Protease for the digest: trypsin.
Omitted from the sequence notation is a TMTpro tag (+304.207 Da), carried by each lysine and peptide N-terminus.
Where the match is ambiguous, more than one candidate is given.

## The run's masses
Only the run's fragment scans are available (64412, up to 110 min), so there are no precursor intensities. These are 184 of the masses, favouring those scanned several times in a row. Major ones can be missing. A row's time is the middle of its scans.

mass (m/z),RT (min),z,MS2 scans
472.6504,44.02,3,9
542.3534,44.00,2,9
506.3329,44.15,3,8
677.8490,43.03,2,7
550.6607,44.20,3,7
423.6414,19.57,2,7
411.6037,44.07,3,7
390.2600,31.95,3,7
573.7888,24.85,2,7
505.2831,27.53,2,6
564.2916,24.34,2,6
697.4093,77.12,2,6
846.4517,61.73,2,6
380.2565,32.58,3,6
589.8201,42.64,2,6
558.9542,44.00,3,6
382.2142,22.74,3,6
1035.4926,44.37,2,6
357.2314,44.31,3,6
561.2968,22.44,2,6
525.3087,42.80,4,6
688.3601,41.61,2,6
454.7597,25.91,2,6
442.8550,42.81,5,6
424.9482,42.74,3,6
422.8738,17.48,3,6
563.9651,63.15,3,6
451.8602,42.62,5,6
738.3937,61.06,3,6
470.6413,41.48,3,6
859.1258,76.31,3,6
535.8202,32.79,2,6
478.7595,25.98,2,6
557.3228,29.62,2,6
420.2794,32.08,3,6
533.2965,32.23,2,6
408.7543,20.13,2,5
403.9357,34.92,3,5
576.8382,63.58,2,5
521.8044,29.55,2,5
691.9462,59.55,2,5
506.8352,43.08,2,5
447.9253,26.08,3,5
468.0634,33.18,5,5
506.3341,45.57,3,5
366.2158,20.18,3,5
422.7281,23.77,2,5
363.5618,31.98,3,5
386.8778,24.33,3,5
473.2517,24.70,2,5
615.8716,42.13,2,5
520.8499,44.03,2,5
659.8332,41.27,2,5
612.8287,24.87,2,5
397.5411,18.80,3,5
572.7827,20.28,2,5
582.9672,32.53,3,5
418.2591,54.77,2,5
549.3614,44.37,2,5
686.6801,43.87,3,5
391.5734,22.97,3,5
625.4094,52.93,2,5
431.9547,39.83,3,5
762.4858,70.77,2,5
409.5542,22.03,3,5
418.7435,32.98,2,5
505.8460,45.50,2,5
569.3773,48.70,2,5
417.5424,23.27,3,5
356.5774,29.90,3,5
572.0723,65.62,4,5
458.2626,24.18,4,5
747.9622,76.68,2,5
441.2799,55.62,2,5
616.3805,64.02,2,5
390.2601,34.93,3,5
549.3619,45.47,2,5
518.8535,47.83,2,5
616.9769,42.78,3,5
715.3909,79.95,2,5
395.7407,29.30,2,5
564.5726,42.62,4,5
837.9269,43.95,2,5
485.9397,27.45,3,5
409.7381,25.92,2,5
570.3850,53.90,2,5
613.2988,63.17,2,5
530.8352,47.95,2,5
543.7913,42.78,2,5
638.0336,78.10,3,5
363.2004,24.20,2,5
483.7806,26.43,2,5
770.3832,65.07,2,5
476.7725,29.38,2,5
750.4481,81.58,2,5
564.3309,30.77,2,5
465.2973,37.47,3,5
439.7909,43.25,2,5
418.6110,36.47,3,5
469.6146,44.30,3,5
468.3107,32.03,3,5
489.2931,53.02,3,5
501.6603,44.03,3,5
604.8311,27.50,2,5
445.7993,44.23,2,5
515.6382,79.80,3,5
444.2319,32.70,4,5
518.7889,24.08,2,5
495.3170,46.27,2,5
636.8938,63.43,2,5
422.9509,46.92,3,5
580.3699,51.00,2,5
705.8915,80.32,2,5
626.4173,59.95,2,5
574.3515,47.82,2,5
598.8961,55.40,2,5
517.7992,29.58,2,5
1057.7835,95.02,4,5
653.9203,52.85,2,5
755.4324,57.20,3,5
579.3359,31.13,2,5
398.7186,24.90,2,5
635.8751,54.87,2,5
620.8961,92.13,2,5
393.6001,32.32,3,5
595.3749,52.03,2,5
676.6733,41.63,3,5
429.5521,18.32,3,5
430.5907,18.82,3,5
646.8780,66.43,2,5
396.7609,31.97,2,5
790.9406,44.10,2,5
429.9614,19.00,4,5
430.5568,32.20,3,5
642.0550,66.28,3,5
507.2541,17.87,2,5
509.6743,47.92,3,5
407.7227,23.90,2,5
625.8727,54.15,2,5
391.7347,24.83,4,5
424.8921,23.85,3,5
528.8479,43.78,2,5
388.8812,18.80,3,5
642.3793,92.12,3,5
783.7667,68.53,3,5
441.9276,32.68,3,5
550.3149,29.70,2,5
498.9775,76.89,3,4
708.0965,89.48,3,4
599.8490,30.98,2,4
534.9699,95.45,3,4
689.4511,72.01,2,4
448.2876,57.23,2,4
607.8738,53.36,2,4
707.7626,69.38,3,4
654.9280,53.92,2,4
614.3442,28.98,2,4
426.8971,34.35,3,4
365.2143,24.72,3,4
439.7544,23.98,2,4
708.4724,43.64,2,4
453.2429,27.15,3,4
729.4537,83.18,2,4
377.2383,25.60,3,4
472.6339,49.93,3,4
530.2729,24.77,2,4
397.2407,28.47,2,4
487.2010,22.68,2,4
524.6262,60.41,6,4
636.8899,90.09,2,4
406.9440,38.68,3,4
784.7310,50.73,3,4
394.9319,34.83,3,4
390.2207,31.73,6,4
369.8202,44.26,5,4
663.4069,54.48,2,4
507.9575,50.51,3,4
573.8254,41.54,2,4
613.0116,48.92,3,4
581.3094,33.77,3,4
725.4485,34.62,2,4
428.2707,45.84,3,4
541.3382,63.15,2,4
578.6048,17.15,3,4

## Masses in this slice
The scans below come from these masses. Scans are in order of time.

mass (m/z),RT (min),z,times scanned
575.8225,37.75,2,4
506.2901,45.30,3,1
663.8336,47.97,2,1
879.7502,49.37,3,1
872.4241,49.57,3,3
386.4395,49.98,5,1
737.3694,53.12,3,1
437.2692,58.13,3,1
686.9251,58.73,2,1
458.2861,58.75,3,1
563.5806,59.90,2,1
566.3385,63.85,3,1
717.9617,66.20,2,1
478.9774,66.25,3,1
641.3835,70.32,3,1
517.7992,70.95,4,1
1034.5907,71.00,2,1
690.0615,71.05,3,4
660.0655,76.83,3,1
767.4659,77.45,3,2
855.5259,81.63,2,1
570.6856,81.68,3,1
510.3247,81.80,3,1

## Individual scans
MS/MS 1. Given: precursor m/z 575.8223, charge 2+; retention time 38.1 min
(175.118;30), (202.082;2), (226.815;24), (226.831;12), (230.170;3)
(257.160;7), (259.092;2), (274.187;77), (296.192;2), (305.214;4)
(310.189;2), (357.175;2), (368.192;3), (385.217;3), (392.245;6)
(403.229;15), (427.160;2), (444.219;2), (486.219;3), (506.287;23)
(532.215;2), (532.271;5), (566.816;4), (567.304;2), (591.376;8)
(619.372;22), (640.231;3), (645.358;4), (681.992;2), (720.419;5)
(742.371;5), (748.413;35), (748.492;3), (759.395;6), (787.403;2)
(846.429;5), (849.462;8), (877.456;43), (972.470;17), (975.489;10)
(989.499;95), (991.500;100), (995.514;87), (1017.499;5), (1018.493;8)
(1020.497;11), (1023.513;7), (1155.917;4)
Candidates:
#1 SNIEEVR (secure, 99%)
What each peak is:
y2 274.19
b5 877.46
b4 748.41
y1 175.12
b2 506.29
b3 619.37
y3 403.23
a5 849.46
a3 591.38
y2-NH3 257.16
y6 759.40
b1 392.25
y6-NH3 742.37
y4 532.27
a4 720.42
whole tag 305.21
y5 645.36
precursor-H2O++ 566.82
y3-H2O 385.22
internal NIEE 486.22
internal EE 259.09
precursor-NH3++ 567.30
internal NIE 357.18

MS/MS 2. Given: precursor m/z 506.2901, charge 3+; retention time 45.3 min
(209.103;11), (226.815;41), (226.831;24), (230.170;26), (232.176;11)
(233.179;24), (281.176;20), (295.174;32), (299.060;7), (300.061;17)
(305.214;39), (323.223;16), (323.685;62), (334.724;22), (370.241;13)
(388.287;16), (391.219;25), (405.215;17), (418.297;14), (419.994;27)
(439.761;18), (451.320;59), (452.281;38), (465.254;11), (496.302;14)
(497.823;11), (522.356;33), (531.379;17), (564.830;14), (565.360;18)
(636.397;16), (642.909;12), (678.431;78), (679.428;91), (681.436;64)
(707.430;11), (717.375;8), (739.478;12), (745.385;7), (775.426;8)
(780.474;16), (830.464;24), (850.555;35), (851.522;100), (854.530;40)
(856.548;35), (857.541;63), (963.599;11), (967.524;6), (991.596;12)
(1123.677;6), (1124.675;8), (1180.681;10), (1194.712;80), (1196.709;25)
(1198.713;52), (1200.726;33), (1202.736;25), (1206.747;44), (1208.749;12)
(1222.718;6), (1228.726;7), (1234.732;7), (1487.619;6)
Candidates:
#1 FHGYAANK picked at isotope +1 (secure, 99%)
What each peak is:
b3++ 323.69
y1 451.32
whole tag 305.21
b1 452.28
b2++ 295.17
y2 565.36
b4++ 405.22
y3 636.40
y4 707.43

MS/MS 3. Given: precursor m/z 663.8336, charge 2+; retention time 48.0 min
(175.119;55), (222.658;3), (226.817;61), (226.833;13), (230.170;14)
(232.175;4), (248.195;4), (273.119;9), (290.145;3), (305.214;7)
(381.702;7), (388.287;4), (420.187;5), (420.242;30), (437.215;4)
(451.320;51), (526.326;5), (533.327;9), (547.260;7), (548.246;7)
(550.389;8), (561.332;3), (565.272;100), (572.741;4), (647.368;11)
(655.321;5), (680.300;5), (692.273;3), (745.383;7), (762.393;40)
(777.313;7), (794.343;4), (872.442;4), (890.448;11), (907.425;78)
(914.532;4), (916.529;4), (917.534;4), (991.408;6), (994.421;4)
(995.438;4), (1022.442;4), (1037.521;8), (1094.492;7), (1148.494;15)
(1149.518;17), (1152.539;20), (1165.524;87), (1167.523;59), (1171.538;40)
Candidates:
#1 DLNDQFDR (secure, 99%)
What each peak is:
y4 565.27
y7 907.43
y1 175.12
b4 762.39
b1 420.24
b7 1152.54
b3 647.37
b5 890.45
b2 533.33
y2-NH3 273.12
b6 1037.52
y4-NH3 548.25
y4-H2O 547.26
y6-NH3 777.31
whole tag 305.21
precursor-NH3++ 655.32
y5 680.30
y3-NH3 420.19
b5-H2O 872.44
y6 794.34
y3 437.22
y2 290.15

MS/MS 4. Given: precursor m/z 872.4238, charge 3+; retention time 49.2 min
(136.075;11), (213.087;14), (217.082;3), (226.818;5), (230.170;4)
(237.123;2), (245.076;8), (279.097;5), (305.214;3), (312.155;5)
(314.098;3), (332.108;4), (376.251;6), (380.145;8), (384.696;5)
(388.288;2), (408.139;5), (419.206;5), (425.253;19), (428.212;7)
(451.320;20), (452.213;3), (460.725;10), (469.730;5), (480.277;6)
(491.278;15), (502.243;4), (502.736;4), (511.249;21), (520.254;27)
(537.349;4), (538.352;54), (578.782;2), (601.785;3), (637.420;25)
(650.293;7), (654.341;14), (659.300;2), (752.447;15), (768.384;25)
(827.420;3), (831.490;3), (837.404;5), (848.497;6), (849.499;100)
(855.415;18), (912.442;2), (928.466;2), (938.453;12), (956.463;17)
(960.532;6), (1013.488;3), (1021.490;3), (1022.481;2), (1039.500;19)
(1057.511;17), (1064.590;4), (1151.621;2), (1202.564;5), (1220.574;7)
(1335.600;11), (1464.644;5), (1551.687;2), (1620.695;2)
Candidates:
#1 ADYNSTTYDESSQPDVSK (secure, 99%)
What each peak is:
y5 849.50
y2 538.35
b4 768.38
y3 637.42
y1 451.32
b7-H2O 1039.50
y5++ 425.25
b5 855.42
b6 956.46
b7 1057.51
b2 491.28
y4 752.45
b3 654.34
internal PD 213.09
b6-H2O 938.45
b9 1335.60
Imm-Y 136.08
internal TYD 380.15
internal DE 245.08
b8 1220.57
y6-H2O++ 480.28
y6-NH3 960.53
b1 376.25
internal DY 279.10
b8-H2O 1202.56
b10 1464.64
internal PDV 312.16
b5-H2O 837.40
internal YDE 408.14
internal DES 332.11
y7 1064.59
whole tag 305.21
internal DES-H2O 314.10
a5 827.42
y5-H2O 831.49
internal ES 217.08
b12-H2O 1620.70
a6 928.47
y8 1151.62
b11 1551.69

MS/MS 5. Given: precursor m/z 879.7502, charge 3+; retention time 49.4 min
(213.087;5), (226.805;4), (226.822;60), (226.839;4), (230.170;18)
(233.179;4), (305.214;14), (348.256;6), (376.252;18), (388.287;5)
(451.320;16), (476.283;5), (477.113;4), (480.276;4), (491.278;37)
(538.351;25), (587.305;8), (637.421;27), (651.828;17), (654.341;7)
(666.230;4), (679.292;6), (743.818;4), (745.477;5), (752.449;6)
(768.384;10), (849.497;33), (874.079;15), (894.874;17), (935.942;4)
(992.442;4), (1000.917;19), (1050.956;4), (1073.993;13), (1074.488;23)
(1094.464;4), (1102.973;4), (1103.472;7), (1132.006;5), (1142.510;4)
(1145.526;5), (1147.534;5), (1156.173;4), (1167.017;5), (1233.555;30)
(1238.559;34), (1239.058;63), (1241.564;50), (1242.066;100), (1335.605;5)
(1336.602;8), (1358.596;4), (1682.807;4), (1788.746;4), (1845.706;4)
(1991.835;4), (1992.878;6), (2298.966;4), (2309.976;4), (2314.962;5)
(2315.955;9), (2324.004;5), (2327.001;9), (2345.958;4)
Candidates: unidentified

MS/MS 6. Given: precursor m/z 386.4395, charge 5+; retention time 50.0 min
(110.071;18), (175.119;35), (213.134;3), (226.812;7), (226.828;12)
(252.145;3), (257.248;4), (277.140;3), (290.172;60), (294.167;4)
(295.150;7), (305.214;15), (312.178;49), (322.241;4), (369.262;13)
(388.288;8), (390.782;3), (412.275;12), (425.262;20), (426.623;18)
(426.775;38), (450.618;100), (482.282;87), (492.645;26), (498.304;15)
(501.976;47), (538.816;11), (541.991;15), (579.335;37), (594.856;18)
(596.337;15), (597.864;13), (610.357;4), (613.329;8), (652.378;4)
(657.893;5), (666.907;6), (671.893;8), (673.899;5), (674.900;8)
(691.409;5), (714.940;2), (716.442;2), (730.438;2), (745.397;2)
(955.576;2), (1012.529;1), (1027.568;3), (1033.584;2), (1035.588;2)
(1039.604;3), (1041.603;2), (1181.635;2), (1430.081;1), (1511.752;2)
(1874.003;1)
Candidates:
#1 KDLLRDPGLHR (secure, 99%)
What each peak is:
b6+++ 450.62
y4 482.28
y5++ 290.17
y2 312.18
b8+++ 501.98
b2++ 426.78
y5 579.34
y1 175.12
y3 425.26
Imm-H 110.07
y10++ 596.34
whole tag 305.21
internal DLLR 498.30
b1++ 369.26
b5+++ 412.28
y9++ 538.82
y2-NH3 295.15
b6-NH3++ 666.91
y2-H2O 294.17
y3++ 213.13
b7-H2O++ 714.94

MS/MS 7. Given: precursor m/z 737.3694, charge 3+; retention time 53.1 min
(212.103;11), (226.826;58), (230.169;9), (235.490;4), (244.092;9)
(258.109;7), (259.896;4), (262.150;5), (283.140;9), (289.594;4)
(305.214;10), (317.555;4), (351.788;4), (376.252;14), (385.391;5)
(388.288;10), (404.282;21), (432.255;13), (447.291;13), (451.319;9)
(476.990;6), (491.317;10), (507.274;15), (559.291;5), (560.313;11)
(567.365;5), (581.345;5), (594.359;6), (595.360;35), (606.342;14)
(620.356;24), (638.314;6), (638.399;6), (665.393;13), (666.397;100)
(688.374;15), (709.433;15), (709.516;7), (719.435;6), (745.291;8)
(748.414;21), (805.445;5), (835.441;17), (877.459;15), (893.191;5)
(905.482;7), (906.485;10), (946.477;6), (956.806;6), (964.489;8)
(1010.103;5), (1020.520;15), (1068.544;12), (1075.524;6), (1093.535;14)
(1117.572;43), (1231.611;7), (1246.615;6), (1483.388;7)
Candidates:
#1 VSEQESEPNAFQQGISR (secure, 99%)
What each peak is:
y10 1117.57
b3 620.36
b4 748.41
b1 404.28
y7 835.44
y6 688.37
b5 877.46
y9 1020.52
b7 1093.54
y4 432.26
y5 560.31
whole tag 305.21
b2 491.32
y8 906.49
internal PNA 283.14
b6 964.49
b7-H2O 1075.52
y11 1246.62
b6-H2O 946.48
y2 262.15
y10++ 559.29

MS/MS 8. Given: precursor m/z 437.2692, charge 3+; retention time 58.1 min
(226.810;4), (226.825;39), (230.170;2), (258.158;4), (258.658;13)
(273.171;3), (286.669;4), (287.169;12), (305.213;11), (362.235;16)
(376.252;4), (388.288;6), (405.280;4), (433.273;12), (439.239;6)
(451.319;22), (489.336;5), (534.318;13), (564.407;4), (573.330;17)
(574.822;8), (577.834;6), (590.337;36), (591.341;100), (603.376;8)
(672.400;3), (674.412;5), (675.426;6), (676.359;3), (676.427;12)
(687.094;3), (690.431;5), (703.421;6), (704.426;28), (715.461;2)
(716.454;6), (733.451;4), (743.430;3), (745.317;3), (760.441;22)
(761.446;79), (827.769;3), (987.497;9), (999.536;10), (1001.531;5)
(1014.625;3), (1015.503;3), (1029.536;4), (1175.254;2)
Candidates: no confident match

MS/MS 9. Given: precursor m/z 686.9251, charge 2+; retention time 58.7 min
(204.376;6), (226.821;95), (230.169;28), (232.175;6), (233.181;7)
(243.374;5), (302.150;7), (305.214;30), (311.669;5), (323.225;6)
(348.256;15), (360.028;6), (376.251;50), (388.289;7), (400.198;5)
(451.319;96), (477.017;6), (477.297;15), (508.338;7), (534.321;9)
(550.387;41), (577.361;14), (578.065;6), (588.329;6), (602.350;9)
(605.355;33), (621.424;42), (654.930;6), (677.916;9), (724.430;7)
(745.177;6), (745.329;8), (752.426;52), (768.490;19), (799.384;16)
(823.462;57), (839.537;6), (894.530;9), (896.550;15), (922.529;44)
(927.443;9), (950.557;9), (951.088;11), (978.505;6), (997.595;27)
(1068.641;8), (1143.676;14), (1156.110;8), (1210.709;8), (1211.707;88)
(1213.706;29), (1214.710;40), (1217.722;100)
Candidates:
#1 ATGAFAVK (secure, 99%)
What each peak is:
y1 451.32
b6 823.46
b5 752.43
b1 376.25
b7 922.53
y3 621.42
y2 550.39
b4 605.36
whole tag 305.21
y7 997.60
y4 768.49
b2 477.30
y6 896.55
a1 348.26
a4 577.36
b3 534.32
precursor-H2O++ 677.92
a7 894.53
a5 724.43
y5 839.54

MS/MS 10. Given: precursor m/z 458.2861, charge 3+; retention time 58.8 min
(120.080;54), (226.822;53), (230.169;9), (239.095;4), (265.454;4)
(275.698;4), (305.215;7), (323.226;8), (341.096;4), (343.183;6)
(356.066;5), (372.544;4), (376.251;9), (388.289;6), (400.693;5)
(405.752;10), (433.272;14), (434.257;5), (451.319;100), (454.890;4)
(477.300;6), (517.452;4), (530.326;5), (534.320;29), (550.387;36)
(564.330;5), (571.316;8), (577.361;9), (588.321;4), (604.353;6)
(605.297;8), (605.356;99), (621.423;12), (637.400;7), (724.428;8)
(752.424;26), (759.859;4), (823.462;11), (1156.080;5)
Same neutral mass as scan 9, at another charge and at about the same time. Recurring here: scan 9's b2, b3, b4, b5, b6, y1, y2 and y3.
Candidates:
#1 ATGAFAVK (secure, 99%)
What each peak is:
y1 451.32
b4 605.36
Imm-F 120.08
y2 550.39
b3 534.32
b5 752.42
y3 621.42
b6 823.46
a4 577.36
b1 376.25
a5 724.43
whole tag 305.22
b2 477.30
y2++ 275.70

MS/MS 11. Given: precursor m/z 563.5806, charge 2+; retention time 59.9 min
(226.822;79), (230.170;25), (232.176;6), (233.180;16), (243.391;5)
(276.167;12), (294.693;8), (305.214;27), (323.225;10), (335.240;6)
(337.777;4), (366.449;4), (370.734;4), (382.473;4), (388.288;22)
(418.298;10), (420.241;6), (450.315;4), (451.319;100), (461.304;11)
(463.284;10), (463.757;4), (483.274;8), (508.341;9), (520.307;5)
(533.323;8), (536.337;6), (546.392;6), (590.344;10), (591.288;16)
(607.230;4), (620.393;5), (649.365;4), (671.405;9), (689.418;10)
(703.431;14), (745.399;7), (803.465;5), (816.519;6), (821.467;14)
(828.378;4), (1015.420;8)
Candidates: unknown

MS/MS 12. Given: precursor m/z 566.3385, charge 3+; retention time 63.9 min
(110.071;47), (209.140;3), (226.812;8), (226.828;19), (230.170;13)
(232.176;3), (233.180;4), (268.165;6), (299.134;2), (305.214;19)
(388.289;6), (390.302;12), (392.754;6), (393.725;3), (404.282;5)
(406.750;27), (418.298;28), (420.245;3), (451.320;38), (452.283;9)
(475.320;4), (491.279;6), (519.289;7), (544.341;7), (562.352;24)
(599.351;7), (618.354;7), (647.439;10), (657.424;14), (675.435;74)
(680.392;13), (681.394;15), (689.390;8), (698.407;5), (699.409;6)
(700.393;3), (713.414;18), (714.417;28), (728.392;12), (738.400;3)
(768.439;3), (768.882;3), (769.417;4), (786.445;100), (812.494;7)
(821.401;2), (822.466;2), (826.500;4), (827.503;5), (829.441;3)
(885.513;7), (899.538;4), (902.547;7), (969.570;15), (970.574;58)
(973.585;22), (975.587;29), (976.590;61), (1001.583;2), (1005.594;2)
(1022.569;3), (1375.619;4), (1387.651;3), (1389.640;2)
Candidates:
#1 VASLHVPAVVSSAR (secure, 99%)
What each peak is:
y8 786.45
b4 675.44
Imm-H 110.07
b5++ 406.75
b3 562.35
whole tag 305.21
b4-H2O 657.42
a4 647.44
y7 689.39
y9 885.51
y6 618.35
y5 519.29
b5 812.49
b3-H2O 544.34
internal VPA 268.17
b1 404.28
b2 475.32
y8-NH3 769.42
y10 1022.57
y8-H2O 768.44
y8++ 393.73

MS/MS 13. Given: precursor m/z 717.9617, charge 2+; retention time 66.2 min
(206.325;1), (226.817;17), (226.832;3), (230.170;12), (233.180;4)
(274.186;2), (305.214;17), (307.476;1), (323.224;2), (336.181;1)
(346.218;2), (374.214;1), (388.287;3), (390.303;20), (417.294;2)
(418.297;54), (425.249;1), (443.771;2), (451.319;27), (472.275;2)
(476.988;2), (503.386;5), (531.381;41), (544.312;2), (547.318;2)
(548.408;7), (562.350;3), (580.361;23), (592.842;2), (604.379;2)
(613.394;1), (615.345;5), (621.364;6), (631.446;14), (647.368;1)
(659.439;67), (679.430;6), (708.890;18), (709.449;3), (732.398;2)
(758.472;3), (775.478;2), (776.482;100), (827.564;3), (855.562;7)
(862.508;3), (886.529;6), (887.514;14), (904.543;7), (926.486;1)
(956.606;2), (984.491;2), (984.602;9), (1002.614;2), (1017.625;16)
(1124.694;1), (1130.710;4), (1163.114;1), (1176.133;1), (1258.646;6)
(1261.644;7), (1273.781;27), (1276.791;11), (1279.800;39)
Candidates:
#1 LLQPVEK (secure, 99%)
What each peak is:
y4 776.48
b3 659.44
b1 418.30
b2 531.38
y1 451.32
y2 580.36
a1 390.30
whole tag 305.21
y6 1017.63
y5-NH3 887.51
a3 631.45
b6 984.60
y5 904.54
b5 855.56
y5-H2O 886.53
y3 679.43
a2 503.39
precursor-NH3++ 709.45
y4-H2O 758.47
a5 827.56
y2-H2O 562.35
a6 956.61
y5-H2O++ 443.77

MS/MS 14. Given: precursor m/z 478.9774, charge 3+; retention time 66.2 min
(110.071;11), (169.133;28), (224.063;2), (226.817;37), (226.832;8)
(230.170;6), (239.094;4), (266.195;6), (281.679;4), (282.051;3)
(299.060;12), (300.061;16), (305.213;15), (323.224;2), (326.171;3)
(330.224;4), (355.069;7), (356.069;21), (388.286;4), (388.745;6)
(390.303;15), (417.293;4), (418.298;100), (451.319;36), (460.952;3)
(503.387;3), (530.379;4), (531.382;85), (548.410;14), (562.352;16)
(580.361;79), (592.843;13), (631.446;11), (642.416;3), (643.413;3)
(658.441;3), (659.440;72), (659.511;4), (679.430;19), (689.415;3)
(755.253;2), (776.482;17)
Same neutral mass as scan 13, in a different charge state and at about the same time. Recurring here: scan 13's b1, b2, b3, y1, y2, y3 and y4.
Candidates:
#1 LLQPVEK (secure, 99%)
What each peak is:
b1 418.30
b2 531.38
y2 580.36
b3 659.44
y1 451.32
y3 679.43
y4 776.48
y2-H2O 562.35
whole tag 305.21
a1 390.30
a3 631.45
y4++ 388.75
y2-H2O++ 281.68
a2 503.39
internal PVE 326.17
b3-NH3 642.42

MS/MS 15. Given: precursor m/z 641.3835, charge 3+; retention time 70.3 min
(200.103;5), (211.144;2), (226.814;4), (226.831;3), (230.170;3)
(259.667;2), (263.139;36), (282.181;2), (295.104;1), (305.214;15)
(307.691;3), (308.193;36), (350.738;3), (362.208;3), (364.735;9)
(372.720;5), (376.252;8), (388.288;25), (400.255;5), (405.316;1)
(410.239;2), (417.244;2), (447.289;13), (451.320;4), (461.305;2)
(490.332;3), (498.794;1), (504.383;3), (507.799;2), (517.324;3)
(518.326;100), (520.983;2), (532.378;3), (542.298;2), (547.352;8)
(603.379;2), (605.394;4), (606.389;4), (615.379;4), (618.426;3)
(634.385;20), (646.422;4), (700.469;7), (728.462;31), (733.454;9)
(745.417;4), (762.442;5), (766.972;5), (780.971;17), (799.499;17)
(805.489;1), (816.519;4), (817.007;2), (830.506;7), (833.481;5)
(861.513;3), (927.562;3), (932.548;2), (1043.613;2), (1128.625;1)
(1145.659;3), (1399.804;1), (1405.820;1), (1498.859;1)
Candidates:
#1 AAAPIAQSNKVPF (secure, 99%)
What each peak is:
b3 518.33
y2 263.14
b5 728.46
internal SNK 634.39
b10++ 780.97
b6 799.50
whole tag 305.21
b2 447.29
internal SNKV 733.45
internal NK 547.35
b1 376.25
a5 700.47
b11++ 830.51
internal QSNK 762.44
internal AQ 200.10
b4 615.38
internal NKV 646.42
internal KV 532.38
y3 362.21
a3 490.33
internal KV-CO 504.38
b7 927.56
internal PI 211.14
internal PIAQ 410.24
internal API 282.18
b9 1128.63

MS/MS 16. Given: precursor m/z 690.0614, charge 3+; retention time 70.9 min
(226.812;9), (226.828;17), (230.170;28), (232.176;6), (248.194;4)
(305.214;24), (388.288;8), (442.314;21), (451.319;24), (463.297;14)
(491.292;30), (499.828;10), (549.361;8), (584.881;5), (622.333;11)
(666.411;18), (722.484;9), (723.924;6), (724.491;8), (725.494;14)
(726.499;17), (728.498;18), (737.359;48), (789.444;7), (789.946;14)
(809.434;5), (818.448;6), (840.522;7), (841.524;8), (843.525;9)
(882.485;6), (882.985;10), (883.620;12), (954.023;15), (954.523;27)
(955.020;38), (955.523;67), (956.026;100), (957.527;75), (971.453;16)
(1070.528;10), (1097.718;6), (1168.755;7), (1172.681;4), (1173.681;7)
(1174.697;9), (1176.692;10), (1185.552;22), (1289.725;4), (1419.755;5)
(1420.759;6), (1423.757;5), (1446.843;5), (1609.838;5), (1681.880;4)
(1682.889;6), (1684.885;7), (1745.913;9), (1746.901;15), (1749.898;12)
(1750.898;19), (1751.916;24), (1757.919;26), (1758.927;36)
Candidates:
#1 WMDYAVDKK (secure, 99%)
What each peak is:
b3 737.36
b1 491.29
y1 451.32
whole tag 305.21
b7 1185.55
y2++ 442.31
y6++ 666.41
b5 971.45
a1 463.30
y8++ isotope 789.95
y2 883.62
b2 622.33
b6 1070.53
y3++ 499.83
y4++ 549.36
y8++ 789.44
y5 1168.76
y7++ 723.92
y4 1097.72
b8++ 809.43
y5++ 584.88
y7 1446.84

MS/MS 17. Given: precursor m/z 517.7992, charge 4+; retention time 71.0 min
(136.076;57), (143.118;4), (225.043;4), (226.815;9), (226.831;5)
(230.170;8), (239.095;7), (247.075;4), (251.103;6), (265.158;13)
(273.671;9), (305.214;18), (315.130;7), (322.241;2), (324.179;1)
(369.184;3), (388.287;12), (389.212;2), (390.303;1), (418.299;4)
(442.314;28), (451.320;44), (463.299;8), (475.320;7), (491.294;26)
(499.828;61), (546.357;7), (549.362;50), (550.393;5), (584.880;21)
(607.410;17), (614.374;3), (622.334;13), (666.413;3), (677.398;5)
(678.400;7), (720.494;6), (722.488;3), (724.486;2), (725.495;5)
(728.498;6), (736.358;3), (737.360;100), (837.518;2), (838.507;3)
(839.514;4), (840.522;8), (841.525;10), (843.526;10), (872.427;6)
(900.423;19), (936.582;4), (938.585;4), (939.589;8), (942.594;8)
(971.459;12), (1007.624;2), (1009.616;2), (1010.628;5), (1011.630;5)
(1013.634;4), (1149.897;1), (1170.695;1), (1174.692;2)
Same neutral mass as scan 16, in a different charge state and at about the same time. The peaks in common include scan 16's b3, b5, y1, y2++, y3++, y4++, y5++ and y6++.
Candidates:
#1 WMDYAVDKK (secure, 99%)
What each peak is:
b3 737.36
y3++ 499.83
Imm-Y 136.08
y4++ 549.36
y1 451.32
y2++ 442.31
b1 491.29
y5++ 584.88
b4 900.42
whole tag 305.21
b2 622.33
b5 971.46
a1 463.30
a4 872.43
internal MD 247.08
y6++ 666.41

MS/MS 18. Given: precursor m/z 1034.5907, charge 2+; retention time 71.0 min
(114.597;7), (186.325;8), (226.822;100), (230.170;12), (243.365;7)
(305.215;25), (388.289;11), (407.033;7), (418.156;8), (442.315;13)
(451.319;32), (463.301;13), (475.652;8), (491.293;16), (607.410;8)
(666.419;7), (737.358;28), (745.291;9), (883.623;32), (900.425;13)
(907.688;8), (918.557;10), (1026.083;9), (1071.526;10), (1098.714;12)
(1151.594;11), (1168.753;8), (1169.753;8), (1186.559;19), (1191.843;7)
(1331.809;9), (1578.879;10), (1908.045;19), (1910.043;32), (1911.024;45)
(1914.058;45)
The same neutral mass as scan 17, in a different charge state and at about the same time. Shared peaks include scan 17's b1, b3, b4, y1 and y6++.
Candidates:
#1 WMDYAVDKK (secure, 99%)
What each peak is:
y1 451.32
y2 883.62
b3 737.36
whole tag 305.22
b1 491.29
b4 900.43
a1 463.30
y6 1331.81
precursor-NH3++ 1026.08
y5 isotope 1169.75
y5 1168.75
y6++ 666.42

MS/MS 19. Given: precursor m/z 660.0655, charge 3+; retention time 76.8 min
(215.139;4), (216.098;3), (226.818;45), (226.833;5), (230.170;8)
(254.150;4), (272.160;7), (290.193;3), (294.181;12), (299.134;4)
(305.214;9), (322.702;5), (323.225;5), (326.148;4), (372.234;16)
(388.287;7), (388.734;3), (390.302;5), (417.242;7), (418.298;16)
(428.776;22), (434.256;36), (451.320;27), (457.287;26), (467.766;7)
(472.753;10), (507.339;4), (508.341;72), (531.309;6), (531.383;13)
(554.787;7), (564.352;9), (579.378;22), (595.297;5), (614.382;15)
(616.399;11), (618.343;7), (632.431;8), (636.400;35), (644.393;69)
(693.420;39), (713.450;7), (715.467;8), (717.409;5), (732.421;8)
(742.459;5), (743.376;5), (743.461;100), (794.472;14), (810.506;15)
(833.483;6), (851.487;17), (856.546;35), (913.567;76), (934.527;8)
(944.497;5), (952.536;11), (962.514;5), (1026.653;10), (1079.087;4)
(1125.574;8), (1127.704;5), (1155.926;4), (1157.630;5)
Candidates:
#1 EPLVLGITGTGGAGK (secure, 99%)
What each peak is:
b4 743.46
b6 913.57
y2 508.34
b3 644.39
y5 693.42
b1 434.26
b5 856.55
y4 636.40
y1 451.32
y3 579.38
y7 851.49
y6 794.47
a3 616.40
y8 952.54
b7 1026.65
whole tag 305.21
y8-H2O 934.53
a4 715.47
internal GIT 272.16
y8-H2O++ 467.77
y7-H2O++ 417.24
b2 531.31
y7-H2O 833.48
b8 1127.70
internal IT 215.14
internal GIT-H2O 254.15
y3++ 290.19
internal GTG 216.10
y6-H2O++ 388.73

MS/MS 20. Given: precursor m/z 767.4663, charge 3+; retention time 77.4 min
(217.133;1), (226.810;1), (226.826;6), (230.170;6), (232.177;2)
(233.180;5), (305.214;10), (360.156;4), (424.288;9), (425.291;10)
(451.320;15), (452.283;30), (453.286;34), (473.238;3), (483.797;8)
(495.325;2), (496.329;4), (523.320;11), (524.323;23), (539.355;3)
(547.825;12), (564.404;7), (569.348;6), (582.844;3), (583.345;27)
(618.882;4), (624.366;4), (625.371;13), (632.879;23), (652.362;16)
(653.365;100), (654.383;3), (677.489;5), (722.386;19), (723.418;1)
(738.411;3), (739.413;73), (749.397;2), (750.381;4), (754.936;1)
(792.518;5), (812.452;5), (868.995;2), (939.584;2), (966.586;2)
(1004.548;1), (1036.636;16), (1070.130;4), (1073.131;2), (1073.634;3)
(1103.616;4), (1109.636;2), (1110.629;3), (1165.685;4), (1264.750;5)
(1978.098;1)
Candidates:
#1 NKDQAVPFDLIK (secure, 99%)
What each peak is:
b5++ 583.35
b6++ 632.88
y6 1036.64
y1 451.32
b4++ 547.83
whole tag 305.21
b3++ 483.80
y2 564.40
y3 677.49
b9++ 812.45
b6 1264.75
y4 792.52
b5 1165.69
internal PFD 360.16
b6-NH3++ 624.37
internal PFDL 473.24
y5 939.58
b10++ 869.00
b3 966.59
b8++ 754.94

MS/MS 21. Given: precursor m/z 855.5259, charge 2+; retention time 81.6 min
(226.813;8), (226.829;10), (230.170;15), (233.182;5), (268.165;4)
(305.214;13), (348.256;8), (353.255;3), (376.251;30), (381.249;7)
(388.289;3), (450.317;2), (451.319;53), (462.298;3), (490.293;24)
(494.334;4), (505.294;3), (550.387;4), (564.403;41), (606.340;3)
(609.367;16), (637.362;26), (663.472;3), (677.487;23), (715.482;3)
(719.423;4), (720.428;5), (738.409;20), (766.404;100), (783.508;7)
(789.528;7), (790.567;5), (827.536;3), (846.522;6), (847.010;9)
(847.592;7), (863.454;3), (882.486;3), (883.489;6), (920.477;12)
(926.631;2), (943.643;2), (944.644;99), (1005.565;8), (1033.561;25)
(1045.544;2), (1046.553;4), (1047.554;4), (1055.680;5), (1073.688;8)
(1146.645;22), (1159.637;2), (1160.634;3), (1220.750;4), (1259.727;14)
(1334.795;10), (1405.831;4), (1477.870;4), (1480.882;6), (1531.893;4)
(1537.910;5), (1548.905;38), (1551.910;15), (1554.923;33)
Candidates:
#1 ANFEPGLILK (secure, 99%)
What each peak is:
b4 766.40
y6 944.64
y1 451.32
y2 564.40
b1 376.25
b3 637.36
b7 1033.56
b2 490.29
y3 677.49
b8 1146.65
a4 738.41
a3 609.37
b9 1259.73
whole tag 305.21
b6 920.48
y9 1334.80
precursor-NH3++ 847.01
y7 1073.69
a1 348.26
a7 1005.57
internal PGLI 381.25
y5 847.59
precursor-H2O++ 846.52
y7-H2O 1055.68
y4 790.57
y8 1220.75
internal PGL 268.17
internal PGLIL 494.33
a2 462.30
b5 863.45

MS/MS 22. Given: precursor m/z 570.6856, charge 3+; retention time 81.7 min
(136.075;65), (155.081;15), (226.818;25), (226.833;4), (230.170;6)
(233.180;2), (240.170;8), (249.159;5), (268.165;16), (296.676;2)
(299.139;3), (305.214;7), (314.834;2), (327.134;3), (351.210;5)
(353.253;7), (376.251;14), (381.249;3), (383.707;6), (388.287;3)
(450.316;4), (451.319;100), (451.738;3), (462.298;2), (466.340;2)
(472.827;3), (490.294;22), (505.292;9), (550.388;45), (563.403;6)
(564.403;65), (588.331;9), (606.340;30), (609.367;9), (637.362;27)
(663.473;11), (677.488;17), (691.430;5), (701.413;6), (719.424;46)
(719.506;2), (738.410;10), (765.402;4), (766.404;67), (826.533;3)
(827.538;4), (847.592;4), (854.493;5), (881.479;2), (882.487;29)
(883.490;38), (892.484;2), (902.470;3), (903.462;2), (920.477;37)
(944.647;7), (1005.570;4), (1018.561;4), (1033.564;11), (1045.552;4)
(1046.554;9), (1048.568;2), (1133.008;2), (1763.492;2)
Same neutral mass as scan 21, in a different charge state and at about the same time. The peaks in common include that scan's b4, b6, b7, y1, y2, y3, y5 and y6.
Candidates:
#1 ANFEPGLILK (secure, 99%)
What each peak is:
y1 451.32
b4 766.40
y2 564.40
b6 920.48
b3 637.36
b2 490.29
y3 677.49
internal PGL 268.17
internal PG 155.08
b1 376.25
b7 1033.56
a4 738.41
a3 609.37
whole tag 305.21
y6 944.65
y5 847.59
a7 1005.57
y6++ 472.83
internal PGLI 381.25
b6-H2O 902.47
a2 462.30
a6 892.48

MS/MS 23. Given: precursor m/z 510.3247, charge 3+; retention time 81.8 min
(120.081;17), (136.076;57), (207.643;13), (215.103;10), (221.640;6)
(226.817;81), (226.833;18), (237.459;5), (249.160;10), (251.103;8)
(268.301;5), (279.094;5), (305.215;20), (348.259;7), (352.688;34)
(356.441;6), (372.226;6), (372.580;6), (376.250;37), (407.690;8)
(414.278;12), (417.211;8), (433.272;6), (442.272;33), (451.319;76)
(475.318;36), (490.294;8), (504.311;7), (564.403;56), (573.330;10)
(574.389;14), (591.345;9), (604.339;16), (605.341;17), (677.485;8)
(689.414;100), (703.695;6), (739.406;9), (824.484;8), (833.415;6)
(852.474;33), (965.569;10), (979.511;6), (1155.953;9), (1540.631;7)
Candidates:
#1 AVVDYLIK (secure, 99%)
What each peak is:
b4 689.41
y1 451.32
Imm-Y 136.08
y2 564.40
b1 376.25
b2 475.32
b5 852.47
whole tag 305.22
b3 574.39
internal VD 215.10
b6 965.57
y3 677.49
a5 824.48
a1 348.26

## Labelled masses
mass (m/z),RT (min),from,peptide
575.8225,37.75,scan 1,SNIEEVR
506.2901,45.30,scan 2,FHGYAANK picked at isotope +1
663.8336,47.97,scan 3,DLNDQFDR
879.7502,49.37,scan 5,unknown
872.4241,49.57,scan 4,ADYNSTTYDESSQPDVSK
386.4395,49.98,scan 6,KDLLRDPGLHR
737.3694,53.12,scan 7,VSEQESEPNAFQQGISR
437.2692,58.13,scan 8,unknown
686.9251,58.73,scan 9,ATGAFAVK
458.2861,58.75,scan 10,ATGAFAVK
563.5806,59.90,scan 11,unknown
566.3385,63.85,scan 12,VASLHVPAVVSSAR
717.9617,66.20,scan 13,LLQPVEK
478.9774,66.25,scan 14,LLQPVEK
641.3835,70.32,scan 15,AAAPIAQSNKVPF
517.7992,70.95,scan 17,WMDYAVDKK
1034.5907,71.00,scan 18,WMDYAVDKK
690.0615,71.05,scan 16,WMDYAVDKK
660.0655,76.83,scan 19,EPLVLGITGTGGAGK
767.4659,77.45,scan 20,NKDQAVPFDLIK
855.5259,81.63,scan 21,ANFEPGLILK
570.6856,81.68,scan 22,ANFEPGLILK
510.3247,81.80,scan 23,AVVDYLIK